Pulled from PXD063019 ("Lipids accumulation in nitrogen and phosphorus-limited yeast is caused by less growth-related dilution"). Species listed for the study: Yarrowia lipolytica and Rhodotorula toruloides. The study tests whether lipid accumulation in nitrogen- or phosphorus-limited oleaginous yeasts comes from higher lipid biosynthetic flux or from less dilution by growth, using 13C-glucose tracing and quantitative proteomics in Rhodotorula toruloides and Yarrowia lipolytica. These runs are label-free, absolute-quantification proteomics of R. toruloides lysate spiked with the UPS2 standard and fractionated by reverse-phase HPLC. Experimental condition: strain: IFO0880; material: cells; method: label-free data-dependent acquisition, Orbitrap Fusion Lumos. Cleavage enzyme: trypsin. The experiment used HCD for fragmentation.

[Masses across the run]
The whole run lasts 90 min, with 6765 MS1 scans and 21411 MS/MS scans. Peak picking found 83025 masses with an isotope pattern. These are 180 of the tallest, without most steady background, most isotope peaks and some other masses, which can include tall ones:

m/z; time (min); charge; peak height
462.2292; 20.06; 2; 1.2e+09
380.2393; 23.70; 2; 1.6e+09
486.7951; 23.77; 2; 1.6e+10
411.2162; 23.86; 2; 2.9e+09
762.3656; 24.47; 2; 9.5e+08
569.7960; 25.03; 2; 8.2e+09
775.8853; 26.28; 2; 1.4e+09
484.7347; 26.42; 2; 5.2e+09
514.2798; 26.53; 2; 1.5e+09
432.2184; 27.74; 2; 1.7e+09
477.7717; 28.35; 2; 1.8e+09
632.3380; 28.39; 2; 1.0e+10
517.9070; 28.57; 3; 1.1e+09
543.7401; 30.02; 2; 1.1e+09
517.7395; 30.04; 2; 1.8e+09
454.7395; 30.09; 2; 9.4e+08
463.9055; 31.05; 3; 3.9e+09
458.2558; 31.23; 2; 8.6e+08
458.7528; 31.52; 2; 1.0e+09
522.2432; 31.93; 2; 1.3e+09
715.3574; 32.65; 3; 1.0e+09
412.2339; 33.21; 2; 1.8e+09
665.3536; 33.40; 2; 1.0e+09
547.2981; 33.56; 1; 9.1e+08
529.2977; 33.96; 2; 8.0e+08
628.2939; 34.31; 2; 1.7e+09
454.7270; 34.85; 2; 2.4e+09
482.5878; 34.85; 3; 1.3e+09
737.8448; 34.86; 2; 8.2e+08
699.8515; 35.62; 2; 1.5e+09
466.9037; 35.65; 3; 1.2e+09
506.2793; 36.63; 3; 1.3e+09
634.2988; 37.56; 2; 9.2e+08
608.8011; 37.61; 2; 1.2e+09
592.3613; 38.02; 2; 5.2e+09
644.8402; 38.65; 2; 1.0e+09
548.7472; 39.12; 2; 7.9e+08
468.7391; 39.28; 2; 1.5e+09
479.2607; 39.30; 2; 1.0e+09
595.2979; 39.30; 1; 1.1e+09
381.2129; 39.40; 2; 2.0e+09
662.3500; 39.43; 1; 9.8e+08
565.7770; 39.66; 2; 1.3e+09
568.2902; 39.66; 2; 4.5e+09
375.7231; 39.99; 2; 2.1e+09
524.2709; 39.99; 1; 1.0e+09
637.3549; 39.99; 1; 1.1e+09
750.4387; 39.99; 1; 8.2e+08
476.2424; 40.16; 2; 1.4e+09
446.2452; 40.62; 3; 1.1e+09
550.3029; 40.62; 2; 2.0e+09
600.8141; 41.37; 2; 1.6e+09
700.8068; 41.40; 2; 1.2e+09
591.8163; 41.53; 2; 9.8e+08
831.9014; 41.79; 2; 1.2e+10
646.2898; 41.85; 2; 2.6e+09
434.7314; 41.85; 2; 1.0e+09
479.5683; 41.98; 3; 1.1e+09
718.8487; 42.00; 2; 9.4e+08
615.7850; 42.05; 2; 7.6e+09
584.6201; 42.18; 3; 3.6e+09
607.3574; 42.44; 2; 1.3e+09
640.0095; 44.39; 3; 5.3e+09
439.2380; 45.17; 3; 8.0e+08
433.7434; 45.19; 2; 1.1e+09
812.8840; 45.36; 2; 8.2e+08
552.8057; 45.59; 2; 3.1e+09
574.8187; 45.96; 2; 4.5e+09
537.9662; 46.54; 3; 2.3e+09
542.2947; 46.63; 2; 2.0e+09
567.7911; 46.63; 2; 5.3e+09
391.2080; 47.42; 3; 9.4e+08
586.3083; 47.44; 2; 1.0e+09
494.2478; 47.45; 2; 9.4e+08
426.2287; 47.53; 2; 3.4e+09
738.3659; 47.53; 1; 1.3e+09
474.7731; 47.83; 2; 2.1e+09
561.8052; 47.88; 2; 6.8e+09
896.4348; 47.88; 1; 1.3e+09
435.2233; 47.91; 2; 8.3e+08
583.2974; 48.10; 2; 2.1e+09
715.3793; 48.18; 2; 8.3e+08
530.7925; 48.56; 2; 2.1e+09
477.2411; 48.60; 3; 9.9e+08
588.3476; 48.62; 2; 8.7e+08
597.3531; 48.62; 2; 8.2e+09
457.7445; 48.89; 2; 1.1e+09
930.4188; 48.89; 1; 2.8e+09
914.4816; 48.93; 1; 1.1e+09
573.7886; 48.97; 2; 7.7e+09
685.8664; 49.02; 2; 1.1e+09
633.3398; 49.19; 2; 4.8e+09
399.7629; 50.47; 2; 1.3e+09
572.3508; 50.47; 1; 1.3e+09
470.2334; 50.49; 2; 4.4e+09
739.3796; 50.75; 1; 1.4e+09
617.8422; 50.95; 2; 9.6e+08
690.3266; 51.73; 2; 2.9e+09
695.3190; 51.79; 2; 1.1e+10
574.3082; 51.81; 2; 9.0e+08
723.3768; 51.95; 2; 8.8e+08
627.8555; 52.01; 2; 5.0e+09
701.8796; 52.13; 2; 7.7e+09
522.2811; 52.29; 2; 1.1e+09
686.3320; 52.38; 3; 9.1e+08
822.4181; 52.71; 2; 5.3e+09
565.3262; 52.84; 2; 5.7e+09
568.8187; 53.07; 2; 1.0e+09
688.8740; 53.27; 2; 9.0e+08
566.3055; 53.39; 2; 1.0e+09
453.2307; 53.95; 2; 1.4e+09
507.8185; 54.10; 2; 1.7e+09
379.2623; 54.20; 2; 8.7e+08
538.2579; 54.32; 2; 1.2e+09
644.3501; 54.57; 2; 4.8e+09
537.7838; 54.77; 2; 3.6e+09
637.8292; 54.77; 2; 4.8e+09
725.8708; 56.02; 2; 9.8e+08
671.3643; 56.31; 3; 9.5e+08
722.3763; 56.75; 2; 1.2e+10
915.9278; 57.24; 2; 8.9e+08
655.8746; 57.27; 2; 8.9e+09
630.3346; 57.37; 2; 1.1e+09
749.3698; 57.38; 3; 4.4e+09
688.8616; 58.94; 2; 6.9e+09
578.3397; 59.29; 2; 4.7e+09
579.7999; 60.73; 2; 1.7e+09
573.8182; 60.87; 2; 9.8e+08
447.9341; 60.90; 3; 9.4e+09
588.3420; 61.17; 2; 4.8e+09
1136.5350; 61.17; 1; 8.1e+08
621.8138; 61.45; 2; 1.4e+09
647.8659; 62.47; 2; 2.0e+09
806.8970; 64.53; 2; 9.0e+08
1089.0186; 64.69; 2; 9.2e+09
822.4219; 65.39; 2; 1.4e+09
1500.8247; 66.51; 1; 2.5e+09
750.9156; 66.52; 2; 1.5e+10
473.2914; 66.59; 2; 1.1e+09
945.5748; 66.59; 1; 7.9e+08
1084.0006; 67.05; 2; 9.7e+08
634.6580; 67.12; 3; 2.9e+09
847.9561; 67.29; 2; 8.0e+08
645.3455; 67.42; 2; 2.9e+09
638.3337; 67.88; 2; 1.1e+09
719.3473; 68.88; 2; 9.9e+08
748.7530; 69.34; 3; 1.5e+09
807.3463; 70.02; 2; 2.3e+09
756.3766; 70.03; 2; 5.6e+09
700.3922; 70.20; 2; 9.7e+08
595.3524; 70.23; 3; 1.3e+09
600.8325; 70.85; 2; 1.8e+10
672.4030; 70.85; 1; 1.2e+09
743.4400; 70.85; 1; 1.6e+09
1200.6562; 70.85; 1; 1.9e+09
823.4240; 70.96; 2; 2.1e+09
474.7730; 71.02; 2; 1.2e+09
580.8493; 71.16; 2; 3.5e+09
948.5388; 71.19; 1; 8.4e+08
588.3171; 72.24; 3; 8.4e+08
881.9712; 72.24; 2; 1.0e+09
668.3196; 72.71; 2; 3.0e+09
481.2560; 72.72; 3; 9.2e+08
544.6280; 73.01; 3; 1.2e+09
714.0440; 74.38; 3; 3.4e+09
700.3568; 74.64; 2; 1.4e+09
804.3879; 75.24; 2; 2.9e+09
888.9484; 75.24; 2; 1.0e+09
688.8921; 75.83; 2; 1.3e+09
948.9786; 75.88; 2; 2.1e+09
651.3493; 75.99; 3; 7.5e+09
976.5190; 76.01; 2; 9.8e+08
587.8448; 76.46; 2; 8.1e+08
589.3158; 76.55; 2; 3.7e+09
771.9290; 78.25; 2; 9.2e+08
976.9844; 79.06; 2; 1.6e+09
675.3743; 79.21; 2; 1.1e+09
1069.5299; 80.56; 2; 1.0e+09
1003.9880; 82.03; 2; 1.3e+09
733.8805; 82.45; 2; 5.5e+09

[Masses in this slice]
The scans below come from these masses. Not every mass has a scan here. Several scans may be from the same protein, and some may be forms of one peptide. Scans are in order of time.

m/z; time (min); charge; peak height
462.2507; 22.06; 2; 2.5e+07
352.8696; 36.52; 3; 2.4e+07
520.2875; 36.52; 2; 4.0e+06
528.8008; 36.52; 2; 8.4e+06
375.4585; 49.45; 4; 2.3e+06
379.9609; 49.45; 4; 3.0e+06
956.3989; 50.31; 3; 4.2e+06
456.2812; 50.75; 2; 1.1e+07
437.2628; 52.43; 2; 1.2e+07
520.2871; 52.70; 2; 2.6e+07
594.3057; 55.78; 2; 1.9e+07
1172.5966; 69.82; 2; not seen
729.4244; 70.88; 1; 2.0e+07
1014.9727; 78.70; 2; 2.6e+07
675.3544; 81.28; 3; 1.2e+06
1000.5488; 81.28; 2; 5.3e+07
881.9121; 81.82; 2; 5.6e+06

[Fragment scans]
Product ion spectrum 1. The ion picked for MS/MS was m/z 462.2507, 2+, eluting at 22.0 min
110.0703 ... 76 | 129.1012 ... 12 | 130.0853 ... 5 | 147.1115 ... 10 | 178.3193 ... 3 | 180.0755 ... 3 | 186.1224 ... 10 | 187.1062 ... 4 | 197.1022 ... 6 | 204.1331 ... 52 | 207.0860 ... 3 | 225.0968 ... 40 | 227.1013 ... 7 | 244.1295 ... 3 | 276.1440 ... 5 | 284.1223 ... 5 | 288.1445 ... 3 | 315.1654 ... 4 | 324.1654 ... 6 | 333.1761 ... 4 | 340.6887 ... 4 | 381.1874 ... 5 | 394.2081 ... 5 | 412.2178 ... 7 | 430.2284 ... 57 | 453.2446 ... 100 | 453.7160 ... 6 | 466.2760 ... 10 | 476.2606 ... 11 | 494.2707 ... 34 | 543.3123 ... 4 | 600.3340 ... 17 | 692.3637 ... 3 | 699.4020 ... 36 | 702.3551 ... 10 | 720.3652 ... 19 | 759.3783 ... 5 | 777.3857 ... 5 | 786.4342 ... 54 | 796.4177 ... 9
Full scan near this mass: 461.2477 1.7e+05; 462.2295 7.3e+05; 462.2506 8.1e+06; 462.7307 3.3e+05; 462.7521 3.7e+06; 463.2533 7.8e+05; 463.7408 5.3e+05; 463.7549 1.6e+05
Peptide: HSVGLPEGK (prob. 0.99)
Peak annotations:
453.2446: parent-H2O^2
110.0703: Imm-H
430.2284: y4
786.4342: y8
204.1331: y2
225.0968: b2
699.4020: y7
494.2707: b5
720.3652: b7
600.3340: y6
129.1012: y1-H2O
476.2606: b5-H2O
702.3551: b7-H2O
147.1115: y1
466.2760: a5
186.1224: y2-H2O
412.2178: y4-H2O
227.1013: internal-PE
197.1022: a2
324.1654: b3
130.0853: y1-NH3
284.1223: internal-PEG
381.1874: b4
759.3783: b8-H2O
777.3857: b8
333.1761: y3
543.3123: y5
315.1654: y3-H2O
187.1062: y2-NH3
244.1295: internal-SVG
207.0860: b2-H2O

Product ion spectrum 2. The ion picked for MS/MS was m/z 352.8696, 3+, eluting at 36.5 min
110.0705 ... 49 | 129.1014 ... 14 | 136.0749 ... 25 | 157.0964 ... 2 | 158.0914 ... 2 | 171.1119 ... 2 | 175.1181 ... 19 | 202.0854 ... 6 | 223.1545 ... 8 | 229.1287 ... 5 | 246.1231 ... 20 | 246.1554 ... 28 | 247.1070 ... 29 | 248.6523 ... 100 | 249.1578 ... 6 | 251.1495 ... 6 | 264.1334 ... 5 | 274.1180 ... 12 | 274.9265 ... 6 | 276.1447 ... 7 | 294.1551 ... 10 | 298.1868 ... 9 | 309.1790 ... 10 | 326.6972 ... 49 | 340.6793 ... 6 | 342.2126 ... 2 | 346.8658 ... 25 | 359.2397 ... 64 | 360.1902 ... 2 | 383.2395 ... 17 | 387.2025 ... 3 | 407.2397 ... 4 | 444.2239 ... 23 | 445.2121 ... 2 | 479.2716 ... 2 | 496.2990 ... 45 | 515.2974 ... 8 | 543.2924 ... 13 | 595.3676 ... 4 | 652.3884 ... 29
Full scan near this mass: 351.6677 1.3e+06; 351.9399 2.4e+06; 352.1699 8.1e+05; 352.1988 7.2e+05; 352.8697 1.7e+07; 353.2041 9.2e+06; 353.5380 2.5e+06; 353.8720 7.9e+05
Peptide: QYIGVHIAR (prob. 0.99)
Peak annotations:
248.6523: y4^2
359.2397: y3
326.6972: y6^2
110.0705: Imm-H
496.2990: y4
652.3884: y6
246.1554: y2
136.0749: Imm-Y
346.8658: parent-H2O^3
444.2239: b4-H2O
175.1181: y1
383.2395: y7^2
129.1014: internal-GV-CO
543.2924: b5-H2O
274.1180: b2-H2O
294.1551: internal-GVH
298.1868: y5^2
223.1545: internal-HI-CO
251.1495: internal-HI
340.6793: b6-H2O^2
229.1287: y2-NH3
264.1334: a2
595.3676: y5
407.2397: internal-IGVH
387.2025: b3-H2O
342.2126: y3-NH3
479.2716: y4-NH3
158.0914: y1-NH3
171.1119: internal-IG
445.2121: b4-NH3
157.0964: internal-GV

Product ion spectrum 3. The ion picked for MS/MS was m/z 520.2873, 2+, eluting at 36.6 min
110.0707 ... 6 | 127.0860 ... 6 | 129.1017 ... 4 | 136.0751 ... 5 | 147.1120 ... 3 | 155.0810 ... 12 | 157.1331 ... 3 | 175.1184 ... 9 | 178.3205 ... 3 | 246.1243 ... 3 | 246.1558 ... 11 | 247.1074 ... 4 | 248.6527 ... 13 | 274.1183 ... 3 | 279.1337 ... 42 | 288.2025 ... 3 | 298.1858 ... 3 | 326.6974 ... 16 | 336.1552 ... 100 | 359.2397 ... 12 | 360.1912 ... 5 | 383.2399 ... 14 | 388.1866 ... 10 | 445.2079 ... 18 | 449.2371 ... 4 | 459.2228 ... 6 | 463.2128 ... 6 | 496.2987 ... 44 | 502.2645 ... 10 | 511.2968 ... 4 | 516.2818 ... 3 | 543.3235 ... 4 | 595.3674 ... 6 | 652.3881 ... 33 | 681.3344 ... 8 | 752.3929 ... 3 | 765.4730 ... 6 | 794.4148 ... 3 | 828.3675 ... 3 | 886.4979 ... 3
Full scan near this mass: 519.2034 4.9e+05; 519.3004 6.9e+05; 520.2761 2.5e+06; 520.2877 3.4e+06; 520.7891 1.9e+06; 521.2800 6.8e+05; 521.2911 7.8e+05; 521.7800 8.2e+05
Relative to scan 2, this peptide measures about 17.03 Da lighter. Shared peaks include scan 2's y3, y4, y4^2, y5, y5^2, y6, y6^2 and y7^2.
Peptide: (pyro)-QYIGVHIAR (prob. 0.99)
Peak annotations:
496.2987: y4
652.3881: y6
445.2079: b4
326.6974: y6^2
383.2399: y7^2
248.6527: y4^2
359.2397: y3
246.1558: y2
388.1866: b3
175.1184: y1
681.3344: b6
765.4730: y7
595.3674: y5
110.0707: Imm-H
360.1912: a3
136.0751: Imm-Y
247.1074: a2
794.4148: b7
298.1858: y5^2

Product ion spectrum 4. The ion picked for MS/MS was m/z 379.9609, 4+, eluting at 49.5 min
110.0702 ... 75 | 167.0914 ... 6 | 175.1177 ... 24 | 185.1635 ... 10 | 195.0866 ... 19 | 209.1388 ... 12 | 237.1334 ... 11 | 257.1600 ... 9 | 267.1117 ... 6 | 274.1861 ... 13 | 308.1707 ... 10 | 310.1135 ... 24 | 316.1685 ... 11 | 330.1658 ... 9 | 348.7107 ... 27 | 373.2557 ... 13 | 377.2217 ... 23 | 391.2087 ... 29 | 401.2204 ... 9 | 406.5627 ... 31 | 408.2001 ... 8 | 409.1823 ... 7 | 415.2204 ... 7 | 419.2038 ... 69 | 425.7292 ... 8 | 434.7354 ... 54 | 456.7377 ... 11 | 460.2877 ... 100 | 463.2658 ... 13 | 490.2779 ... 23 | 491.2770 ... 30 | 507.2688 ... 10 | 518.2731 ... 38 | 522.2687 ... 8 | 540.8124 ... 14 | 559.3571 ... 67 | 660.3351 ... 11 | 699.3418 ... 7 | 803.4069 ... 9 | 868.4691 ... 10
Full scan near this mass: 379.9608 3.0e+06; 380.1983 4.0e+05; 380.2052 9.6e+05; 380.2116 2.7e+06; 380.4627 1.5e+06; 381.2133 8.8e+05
Peptide: EGLHVLDGHVSVVR (prob. 0.99)
Peak annotations:
460.2877: y4
110.0702: Imm-H
419.2038: b4-H2O
559.3571: y5
434.7354: y8^2
518.2731: b5-H2O
406.5627: y11^3
491.2770: y9^2
348.7107: y6^2
310.1135: internal-DGH
175.1177: y1
377.2217: y7^2
195.0866: internal-GH
540.8124: y10^2
274.1861: y2
463.2658: y13^3
373.2557: y3
209.1388: internal-HV-CO
237.1334: internal-HV
308.1707: internal-GLH
868.4691: y8
257.1600: y2-NH3
803.4069: b8-H2O
425.7292: y8-H2O^2
415.2204: b12^3
409.1823: internal-DGHV
167.0914: internal-GH-CO

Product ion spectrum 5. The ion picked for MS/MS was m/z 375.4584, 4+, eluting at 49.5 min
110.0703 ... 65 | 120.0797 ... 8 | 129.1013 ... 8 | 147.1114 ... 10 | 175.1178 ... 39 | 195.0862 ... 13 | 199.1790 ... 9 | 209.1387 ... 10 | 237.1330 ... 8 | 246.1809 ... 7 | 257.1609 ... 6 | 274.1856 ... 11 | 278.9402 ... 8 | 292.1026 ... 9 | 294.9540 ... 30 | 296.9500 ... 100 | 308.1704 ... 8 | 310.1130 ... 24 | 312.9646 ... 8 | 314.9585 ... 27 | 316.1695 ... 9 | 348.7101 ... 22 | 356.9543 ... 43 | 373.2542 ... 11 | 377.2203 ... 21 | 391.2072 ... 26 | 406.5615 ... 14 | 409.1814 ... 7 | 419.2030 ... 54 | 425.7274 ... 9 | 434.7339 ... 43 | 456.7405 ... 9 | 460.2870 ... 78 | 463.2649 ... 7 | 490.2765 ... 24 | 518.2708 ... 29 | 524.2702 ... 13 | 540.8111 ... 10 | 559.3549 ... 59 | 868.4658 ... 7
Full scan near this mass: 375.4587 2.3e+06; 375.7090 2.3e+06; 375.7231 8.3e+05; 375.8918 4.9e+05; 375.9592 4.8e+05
Relative to scan 4, the neutral mass is about 18.01 Da lighter. The peaks in common include scan 4's y5, y6^2, y7^2, y8, y8^2, y10^2, y11^3 and y13^3.
Peptide: (pyro)-EGLHVLDGHVSVVR (prob. 0.85)
Peak annotations:
460.2870: y4
110.0703: Imm-H
559.3549: y5
419.2030: b4
434.7339: y8^2
175.1178: y1
518.2708: b5
391.2072: a4
310.1130: internal-DGH
490.2765: a5
348.7101: y6^2
377.2203: y7^2
406.5615: y11^3
195.0862: internal-GH
274.1856: y2
373.2542: y3
540.8111: y10^2
209.1387: internal-HV-CO
425.7274: y8-H2O^2
237.1330: internal-HV
308.1704: internal-GLH
868.4658: y8
409.1814: internal-DGHV
463.2649: y13^3
257.1609: y2-NH3

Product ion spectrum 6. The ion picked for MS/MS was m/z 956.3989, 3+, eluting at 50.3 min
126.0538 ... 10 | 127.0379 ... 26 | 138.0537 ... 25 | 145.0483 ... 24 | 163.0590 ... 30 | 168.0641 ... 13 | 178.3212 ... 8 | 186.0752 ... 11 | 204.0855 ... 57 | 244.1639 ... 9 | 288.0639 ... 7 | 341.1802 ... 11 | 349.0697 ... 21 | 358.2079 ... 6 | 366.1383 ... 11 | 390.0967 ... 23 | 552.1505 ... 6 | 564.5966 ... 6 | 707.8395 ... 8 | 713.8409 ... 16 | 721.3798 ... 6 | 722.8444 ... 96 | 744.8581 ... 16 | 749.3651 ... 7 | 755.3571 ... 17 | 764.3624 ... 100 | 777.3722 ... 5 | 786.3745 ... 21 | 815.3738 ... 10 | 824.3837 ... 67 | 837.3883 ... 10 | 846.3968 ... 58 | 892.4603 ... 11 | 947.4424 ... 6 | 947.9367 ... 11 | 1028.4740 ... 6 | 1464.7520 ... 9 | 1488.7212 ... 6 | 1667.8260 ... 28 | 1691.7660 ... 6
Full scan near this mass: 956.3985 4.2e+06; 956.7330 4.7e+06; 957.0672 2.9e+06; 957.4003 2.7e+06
Peptide: unidentified

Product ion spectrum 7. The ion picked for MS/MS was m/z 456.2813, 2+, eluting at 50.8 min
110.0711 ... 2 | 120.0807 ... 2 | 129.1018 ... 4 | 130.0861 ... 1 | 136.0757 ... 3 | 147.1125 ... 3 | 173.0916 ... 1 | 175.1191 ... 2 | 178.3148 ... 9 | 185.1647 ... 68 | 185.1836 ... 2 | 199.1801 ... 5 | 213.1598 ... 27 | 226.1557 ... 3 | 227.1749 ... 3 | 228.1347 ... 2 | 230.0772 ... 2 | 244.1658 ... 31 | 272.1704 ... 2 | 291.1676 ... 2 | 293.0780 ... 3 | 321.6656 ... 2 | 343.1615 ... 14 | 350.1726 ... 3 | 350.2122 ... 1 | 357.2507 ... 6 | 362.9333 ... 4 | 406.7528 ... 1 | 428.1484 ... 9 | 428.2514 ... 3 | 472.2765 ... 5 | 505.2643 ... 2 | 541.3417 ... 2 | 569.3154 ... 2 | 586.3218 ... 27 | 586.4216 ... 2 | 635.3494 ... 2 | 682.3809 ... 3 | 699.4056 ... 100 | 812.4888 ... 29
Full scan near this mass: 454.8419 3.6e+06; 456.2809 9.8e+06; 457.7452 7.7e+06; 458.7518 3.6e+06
Peptide: LVIGGEVPK (prob. 0.85)
Peak annotations:
699.4056: y7
185.1647: a2
244.1658: y2
586.3218: y6
213.1598: b2
343.1615: internal-GGEV
472.2765: y4
129.1018: y1-H2O
226.1557: y2-H2O
147.1125: y1
682.3809: y7-NH3
228.1347: internal-IGG
130.0861: y1-NH3

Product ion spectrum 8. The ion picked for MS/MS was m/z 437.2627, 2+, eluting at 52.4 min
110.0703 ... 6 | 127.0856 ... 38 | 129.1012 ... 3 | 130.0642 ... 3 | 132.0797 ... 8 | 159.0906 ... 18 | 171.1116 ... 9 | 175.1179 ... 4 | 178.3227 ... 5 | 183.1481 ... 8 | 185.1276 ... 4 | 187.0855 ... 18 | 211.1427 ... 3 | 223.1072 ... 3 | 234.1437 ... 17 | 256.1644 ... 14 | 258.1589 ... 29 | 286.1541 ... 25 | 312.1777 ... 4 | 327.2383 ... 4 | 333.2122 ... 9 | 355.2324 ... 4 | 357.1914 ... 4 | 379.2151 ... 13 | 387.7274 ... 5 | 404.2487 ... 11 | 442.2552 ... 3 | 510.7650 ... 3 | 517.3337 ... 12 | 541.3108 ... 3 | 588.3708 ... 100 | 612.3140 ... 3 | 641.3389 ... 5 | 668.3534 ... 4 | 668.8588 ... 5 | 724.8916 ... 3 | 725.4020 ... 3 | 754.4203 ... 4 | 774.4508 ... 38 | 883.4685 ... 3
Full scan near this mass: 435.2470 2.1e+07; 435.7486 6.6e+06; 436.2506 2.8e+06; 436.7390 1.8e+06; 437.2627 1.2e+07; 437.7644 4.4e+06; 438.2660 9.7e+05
Peptide: VWALAVSK (prob. 0.99)
Peak annotations:
588.3708: y6
774.4508: y7
258.1589: a2
286.1541: b2
159.0906: Imm-W
234.1437: y2
256.1644: internal-ALA
379.2151: y7-NH3^2
517.3337: y5
404.2487: y4
171.1116: internal-AV
333.2122: y3
387.7274: y7^2
357.1914: b3
355.2324: internal-ALAV
185.1276: internal-AL
129.1012: y1-H2O
541.3108: b5

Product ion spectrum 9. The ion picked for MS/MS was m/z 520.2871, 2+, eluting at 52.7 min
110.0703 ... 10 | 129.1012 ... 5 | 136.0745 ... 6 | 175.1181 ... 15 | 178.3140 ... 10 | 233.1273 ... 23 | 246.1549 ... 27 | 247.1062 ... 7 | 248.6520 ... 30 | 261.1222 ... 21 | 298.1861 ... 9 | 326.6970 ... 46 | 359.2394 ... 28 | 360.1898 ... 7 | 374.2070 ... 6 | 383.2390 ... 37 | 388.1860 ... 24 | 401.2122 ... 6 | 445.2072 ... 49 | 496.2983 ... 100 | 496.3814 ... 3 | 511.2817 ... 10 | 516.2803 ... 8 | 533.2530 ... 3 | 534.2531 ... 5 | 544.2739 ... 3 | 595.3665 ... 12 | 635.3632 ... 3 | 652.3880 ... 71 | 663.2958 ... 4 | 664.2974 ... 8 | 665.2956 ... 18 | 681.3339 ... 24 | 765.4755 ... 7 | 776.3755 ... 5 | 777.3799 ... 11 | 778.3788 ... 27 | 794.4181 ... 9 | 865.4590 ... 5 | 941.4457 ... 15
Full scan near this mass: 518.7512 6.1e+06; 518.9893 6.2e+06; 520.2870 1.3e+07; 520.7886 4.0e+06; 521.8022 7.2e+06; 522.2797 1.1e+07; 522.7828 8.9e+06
Same precursor as scan 3, but 16 min later. The peaks in common include scan 3's y4, y4^2, y5, y5^2, y6, y6^2, y7 and y7^2.
Peptide: (pyro)-QYIGVHIAR (prob. 0.99)
Peak annotations:
496.2983: y4
652.3880: y6
445.2072: b4
326.6970: y6^2
383.2390: y7^2
248.6520: y4^2
359.2394: y3
246.1549: y2
388.1860: b3
681.3339: b6
175.1181: y1
595.3665: y5
511.2817: parent-H2O^2
110.0703: Imm-H
794.4181: b7
298.1861: y5^2
516.2803: a5
247.1062: a2
765.4755: y7
360.1898: a3
136.0745: Imm-Y
865.4590: b8
635.3632: y6-NH3
544.2739: b5

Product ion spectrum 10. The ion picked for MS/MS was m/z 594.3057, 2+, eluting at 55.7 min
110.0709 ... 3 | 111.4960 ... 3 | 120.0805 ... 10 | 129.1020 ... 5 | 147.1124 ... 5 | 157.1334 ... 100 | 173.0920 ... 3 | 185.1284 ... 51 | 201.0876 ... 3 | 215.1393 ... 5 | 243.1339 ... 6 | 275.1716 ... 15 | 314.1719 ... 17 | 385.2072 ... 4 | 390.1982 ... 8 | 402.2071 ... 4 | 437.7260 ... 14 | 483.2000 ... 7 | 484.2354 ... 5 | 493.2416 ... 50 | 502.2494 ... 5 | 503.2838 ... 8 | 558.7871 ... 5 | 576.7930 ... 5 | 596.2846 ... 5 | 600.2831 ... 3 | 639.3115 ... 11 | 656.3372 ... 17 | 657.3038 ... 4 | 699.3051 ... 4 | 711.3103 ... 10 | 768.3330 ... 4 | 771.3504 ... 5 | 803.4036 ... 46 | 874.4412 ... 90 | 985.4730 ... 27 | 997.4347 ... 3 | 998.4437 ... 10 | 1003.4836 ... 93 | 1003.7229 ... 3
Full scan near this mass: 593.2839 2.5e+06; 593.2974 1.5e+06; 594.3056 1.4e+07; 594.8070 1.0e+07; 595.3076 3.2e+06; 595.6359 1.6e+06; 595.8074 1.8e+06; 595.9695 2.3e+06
Peptide: no peptide assigned

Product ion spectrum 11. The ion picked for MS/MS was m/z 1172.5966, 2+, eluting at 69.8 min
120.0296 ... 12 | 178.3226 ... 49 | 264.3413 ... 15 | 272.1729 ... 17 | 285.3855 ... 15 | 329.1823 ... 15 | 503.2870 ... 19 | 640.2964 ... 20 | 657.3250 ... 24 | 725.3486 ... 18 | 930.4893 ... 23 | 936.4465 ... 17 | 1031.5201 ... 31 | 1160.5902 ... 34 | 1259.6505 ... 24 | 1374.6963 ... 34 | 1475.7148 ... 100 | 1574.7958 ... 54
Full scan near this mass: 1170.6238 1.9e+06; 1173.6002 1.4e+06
Peptide: TLNEQALVTDVETGEQIQEVK (prob. 0.99)
Peak annotations:
1475.7148: y13
1574.7958: y14
1160.5902: y10
1374.6963: y12
1031.5201: y9
1259.6505: y11
657.3250: b6
930.4893: y8
640.2964: b6-NH3
503.2870: y4
329.1823: b3

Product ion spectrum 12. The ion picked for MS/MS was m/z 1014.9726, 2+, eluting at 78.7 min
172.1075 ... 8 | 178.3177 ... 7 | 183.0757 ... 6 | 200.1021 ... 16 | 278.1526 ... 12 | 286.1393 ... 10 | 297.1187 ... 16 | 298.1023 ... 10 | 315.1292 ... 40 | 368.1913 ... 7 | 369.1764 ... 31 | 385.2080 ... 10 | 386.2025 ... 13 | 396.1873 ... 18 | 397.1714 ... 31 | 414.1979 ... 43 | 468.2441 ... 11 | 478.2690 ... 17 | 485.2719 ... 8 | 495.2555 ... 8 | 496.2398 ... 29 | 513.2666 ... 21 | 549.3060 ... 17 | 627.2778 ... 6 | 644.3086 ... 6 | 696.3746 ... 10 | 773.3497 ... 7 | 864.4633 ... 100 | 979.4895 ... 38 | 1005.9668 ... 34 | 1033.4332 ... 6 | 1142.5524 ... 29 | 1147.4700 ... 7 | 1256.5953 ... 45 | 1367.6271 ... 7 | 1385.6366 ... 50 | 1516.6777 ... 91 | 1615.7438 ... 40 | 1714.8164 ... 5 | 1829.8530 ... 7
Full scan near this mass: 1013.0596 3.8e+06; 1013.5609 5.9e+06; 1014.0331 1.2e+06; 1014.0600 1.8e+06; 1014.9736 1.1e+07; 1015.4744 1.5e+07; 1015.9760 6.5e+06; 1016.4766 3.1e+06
Peptide: QADVVMENYDPAFASIMK (prob. 0.99)
Peak annotations:
864.4633: y8
1516.6777: y13
1385.6366: y12
1256.5953: y11
414.1979: b4
315.1292: b3
1615.7438: y14
979.4895: y9
1005.9668: parent-H2O^2
397.1714: b4-NH3
496.2398: b5-NH3
1142.5524: y10
513.2666: b5
396.1873: b4-H2O
549.3060: y5
478.2690: y4
200.1021: b2
297.1187: b3-H2O
386.2025: a4
278.1526: y2
286.1393: internal-ADV
696.3746: y6
298.1023: b3-NH3
385.2080: internal-ADVV
485.2719: a5
495.2555: b5-H2O
172.1075: a2
1147.4700: b10-H2O
1367.6271: y12-H2O
1829.8530: y16
773.3497: b7
644.3086: b6
627.2778: b6-NH3
1033.4332: b9-NH3
183.0757: b2-NH3
1714.8164: y15

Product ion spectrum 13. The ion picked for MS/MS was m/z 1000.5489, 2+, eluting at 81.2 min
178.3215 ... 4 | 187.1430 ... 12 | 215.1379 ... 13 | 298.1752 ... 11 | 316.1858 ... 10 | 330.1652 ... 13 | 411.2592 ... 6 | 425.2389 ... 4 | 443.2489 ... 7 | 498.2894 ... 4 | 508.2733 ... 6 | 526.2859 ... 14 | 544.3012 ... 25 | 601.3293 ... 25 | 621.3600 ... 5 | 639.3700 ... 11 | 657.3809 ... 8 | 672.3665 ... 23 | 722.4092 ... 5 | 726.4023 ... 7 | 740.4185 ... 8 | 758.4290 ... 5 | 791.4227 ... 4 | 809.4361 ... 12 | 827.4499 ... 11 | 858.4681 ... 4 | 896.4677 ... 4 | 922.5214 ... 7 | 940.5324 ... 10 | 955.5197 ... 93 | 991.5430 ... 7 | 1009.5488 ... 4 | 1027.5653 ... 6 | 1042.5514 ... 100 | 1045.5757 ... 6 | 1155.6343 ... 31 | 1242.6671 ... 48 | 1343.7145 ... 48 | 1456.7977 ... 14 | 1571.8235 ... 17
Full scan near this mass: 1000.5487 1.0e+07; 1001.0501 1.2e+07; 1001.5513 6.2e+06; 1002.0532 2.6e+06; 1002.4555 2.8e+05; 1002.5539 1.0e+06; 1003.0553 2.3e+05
Peptide: TLTLDLTSLSPSVAGPNSVK (prob. 0.99)
Peak annotations:
1042.5514: y11
955.5197: y10
1343.7145: y14
1242.6671: y13
1155.6343: y12
601.3293: y6
544.3012: b5
672.3665: y7
1571.8235: y16
1456.7977: b15
526.2859: b5-H2O
215.1379: b2
330.1652: internal-TLD
187.1430: a2
639.3700: b6-H2O
298.1752: b3-H2O
827.4499: b8-H2O
940.5324: b9-H2O
316.1858: b3
740.4185: b7-H2O
657.3809: b6
991.5430: parent-H2O^2
443.2489: internal-LTLD
1027.5653: b10-H2O
411.2592: b4-H2O
1045.5757: b10
758.4290: b7
858.4681: y9

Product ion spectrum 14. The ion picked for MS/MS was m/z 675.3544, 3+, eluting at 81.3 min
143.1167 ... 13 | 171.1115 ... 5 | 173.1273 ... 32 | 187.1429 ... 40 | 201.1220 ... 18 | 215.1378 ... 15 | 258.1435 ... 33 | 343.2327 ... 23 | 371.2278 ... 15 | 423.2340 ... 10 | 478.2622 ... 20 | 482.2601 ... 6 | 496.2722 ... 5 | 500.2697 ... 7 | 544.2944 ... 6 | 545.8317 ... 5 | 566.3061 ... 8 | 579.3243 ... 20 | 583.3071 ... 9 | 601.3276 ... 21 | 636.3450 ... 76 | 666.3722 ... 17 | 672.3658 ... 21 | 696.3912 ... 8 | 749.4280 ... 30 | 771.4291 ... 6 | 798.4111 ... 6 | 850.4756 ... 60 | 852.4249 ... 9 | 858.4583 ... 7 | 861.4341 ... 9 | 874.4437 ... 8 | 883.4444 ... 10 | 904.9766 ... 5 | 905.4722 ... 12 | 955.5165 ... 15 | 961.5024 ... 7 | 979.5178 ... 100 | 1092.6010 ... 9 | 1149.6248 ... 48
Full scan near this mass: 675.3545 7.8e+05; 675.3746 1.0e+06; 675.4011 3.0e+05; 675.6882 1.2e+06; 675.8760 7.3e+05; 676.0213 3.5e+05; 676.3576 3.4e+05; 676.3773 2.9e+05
Peptide: TLTLDLTSLSPSVAGPNSVK with an aluminium ion in place of three protons (+23.958 Da) (unlocalised) (prob. 0.40)
Peak annotations:
187.1429: a2
258.1435: internal-SVA
672.3658: y7
601.3276: y6
478.2622: y10^2
955.5165: y10
215.1378: b2
858.4583: y9
771.4291: y8

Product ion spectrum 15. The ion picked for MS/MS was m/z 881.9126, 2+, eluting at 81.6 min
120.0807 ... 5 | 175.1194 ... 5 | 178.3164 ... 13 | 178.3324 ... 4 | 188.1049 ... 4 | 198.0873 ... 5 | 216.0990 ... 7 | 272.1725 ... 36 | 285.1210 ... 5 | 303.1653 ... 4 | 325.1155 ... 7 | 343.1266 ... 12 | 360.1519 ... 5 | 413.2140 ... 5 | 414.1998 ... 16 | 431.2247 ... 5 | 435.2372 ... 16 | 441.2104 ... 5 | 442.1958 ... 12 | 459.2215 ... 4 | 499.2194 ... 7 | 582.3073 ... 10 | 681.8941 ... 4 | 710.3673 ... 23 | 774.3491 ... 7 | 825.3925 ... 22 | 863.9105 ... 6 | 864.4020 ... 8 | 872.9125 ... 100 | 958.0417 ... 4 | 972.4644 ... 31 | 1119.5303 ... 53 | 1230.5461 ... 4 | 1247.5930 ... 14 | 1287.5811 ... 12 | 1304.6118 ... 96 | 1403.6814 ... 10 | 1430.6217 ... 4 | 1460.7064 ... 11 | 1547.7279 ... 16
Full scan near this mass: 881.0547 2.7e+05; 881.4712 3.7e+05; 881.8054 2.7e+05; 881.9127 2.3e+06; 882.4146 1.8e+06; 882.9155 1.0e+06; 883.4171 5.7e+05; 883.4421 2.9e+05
Peptide: QSSGVGQFFDQFYPR (prob. 0.99)
Peak annotations:
872.9125: parent-H2O^2
1304.6118: y10
1119.5303: y8
272.1725: y2
972.4644: y7
710.3673: y5
825.3925: y6
435.2372: y3
1547.7279: y13
1247.5930: y9
442.1958: b5-NH3
343.1266: b4-NH3
1287.5811: y10-NH3
1460.7064: y12
582.3073: y4
1403.6814: y11
499.2194: b6-NH3
216.0990: b2
774.3491: b8-NH3
120.0807: Imm-F
175.1194: y1
360.1519: b4
441.2104: b5-H2O
198.0873: b2-H2O
285.1210: b3-H2O
431.2247: a5
188.1049: a2
459.2215: b5

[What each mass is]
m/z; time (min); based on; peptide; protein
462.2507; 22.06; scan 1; HSVGLPEGK; Homoaconitase, mitochondrial (A0A061AI12)
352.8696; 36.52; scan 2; QYIGVHIAR; Uncharacterized protein (A0A0K3CQ82)
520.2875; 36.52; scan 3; (pyro)-QYIGVHIAR; Uncharacterized protein (A0A0K3CQ82)
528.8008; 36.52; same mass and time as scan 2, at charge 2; QYIGVHIAR; Uncharacterized protein (A0A0K3CQ82)
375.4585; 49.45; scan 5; (pyro)-EGLHVLDGHVSVVR; BY PROTMAP: gi|472586778|gb|EMS24297.1| U3 small nucleolar RNA-associated protein 13 [Rhodosporidium toruloides NP11] gi|647398191|emb|CDR41850.1| RHTO0S06e07074g1_1 [Rhodosporidium toruloides] (A0A0K3CG26)
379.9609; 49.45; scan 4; EGLHVLDGHVSVVR; BY PROTMAP: gi|472586778|gb|EMS24297.1| U3 small nucleolar RNA-associated protein 13 [Rhodosporidium toruloides NP11] gi|647398191|emb|CDR41850.1| RHTO0S06e07074g1_1 [Rhodosporidium toruloides] (A0A0K3CG26)
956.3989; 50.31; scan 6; unassigned; -
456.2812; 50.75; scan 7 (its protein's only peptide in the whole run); LVIGGEVPK; Peptide hydrolase (A0A1D8N8Q4) (rests on one peptide)
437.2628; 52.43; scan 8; VWALAVSK; BY PROTMAP: gi|472586778|gb|EMS24297.1| U3 small nucleolar RNA-associated protein 13 [Rhodosporidium toruloides NP11] gi|647398191|emb|CDR41850.1| RHTO0S06e07074g1_1 [Rhodosporidium toruloides] (A0A0K3CG26)
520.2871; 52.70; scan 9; (pyro)-QYIGVHIAR; Uncharacterized protein (A0A0K3CQ82)
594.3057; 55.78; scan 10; unassigned; -
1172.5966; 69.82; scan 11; TLNEQALVTDVETGEQIQEVK; BY PROTMAP: gi|472586778|gb|EMS24297.1| U3 small nucleolar RNA-associated protein 13 [Rhodosporidium toruloides NP11] gi|647398191|emb|CDR41850.1| RHTO0S06e07074g1_1 [Rhodosporidium toruloides] (A0A0K3CG26)
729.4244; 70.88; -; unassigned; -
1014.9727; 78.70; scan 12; QADVVMENYDPAFASIMK; Homoaconitase, mitochondrial (A0A061AI12)
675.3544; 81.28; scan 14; TLTLDLTSLSPSVAGPNSVK with an aluminium ion in place of three protons (+23.958 Da); the site is not settled (only a guess); Homoaconitase, mitochondrial (A0A061AI12), if the peptide is right
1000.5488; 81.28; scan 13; TLTLDLTSLSPSVAGPNSVK; Homoaconitase, mitochondrial (A0A061AI12)
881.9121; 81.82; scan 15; QSSGVGQFFDQFYPR; Uncharacterized protein (A0A0K3CQ82)

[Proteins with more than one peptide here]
- Scans 1, 12 and 13: 3 peptides of Homoaconitase, mitochondrial (RHTO0S_02e06700g, A0A061AI12). These scans cover residues 36-44, 318-337 and 552-569 of its 727 residues. Scan 14 may belong here too.
- Scans 2, 3, 9 and 15: 2 peptides of Uncharacterized protein (FGENESH: predicted gene_14.248, A0A0K3CQ82). These scans cover residues 168-182 and 479-487 of its 607 residues.
- Scans 4, 5, 8 and 11: 3 peptides of BY PROTMAP: gi|472586778|gb|EMS24297.1| U3 small nucleolar RNA-associated protein 13 [Rhodosporidium toruloides NP11] gi|647398191|emb|CDR41850.1| RHTO0S06e07074g1_1 [Rhodosporidium toruloides] (FGENESH: predicted gene_3.463, A0A0K3CG26). These scans cover residues 39-59, 195-208 and 652-659 of its 916 residues.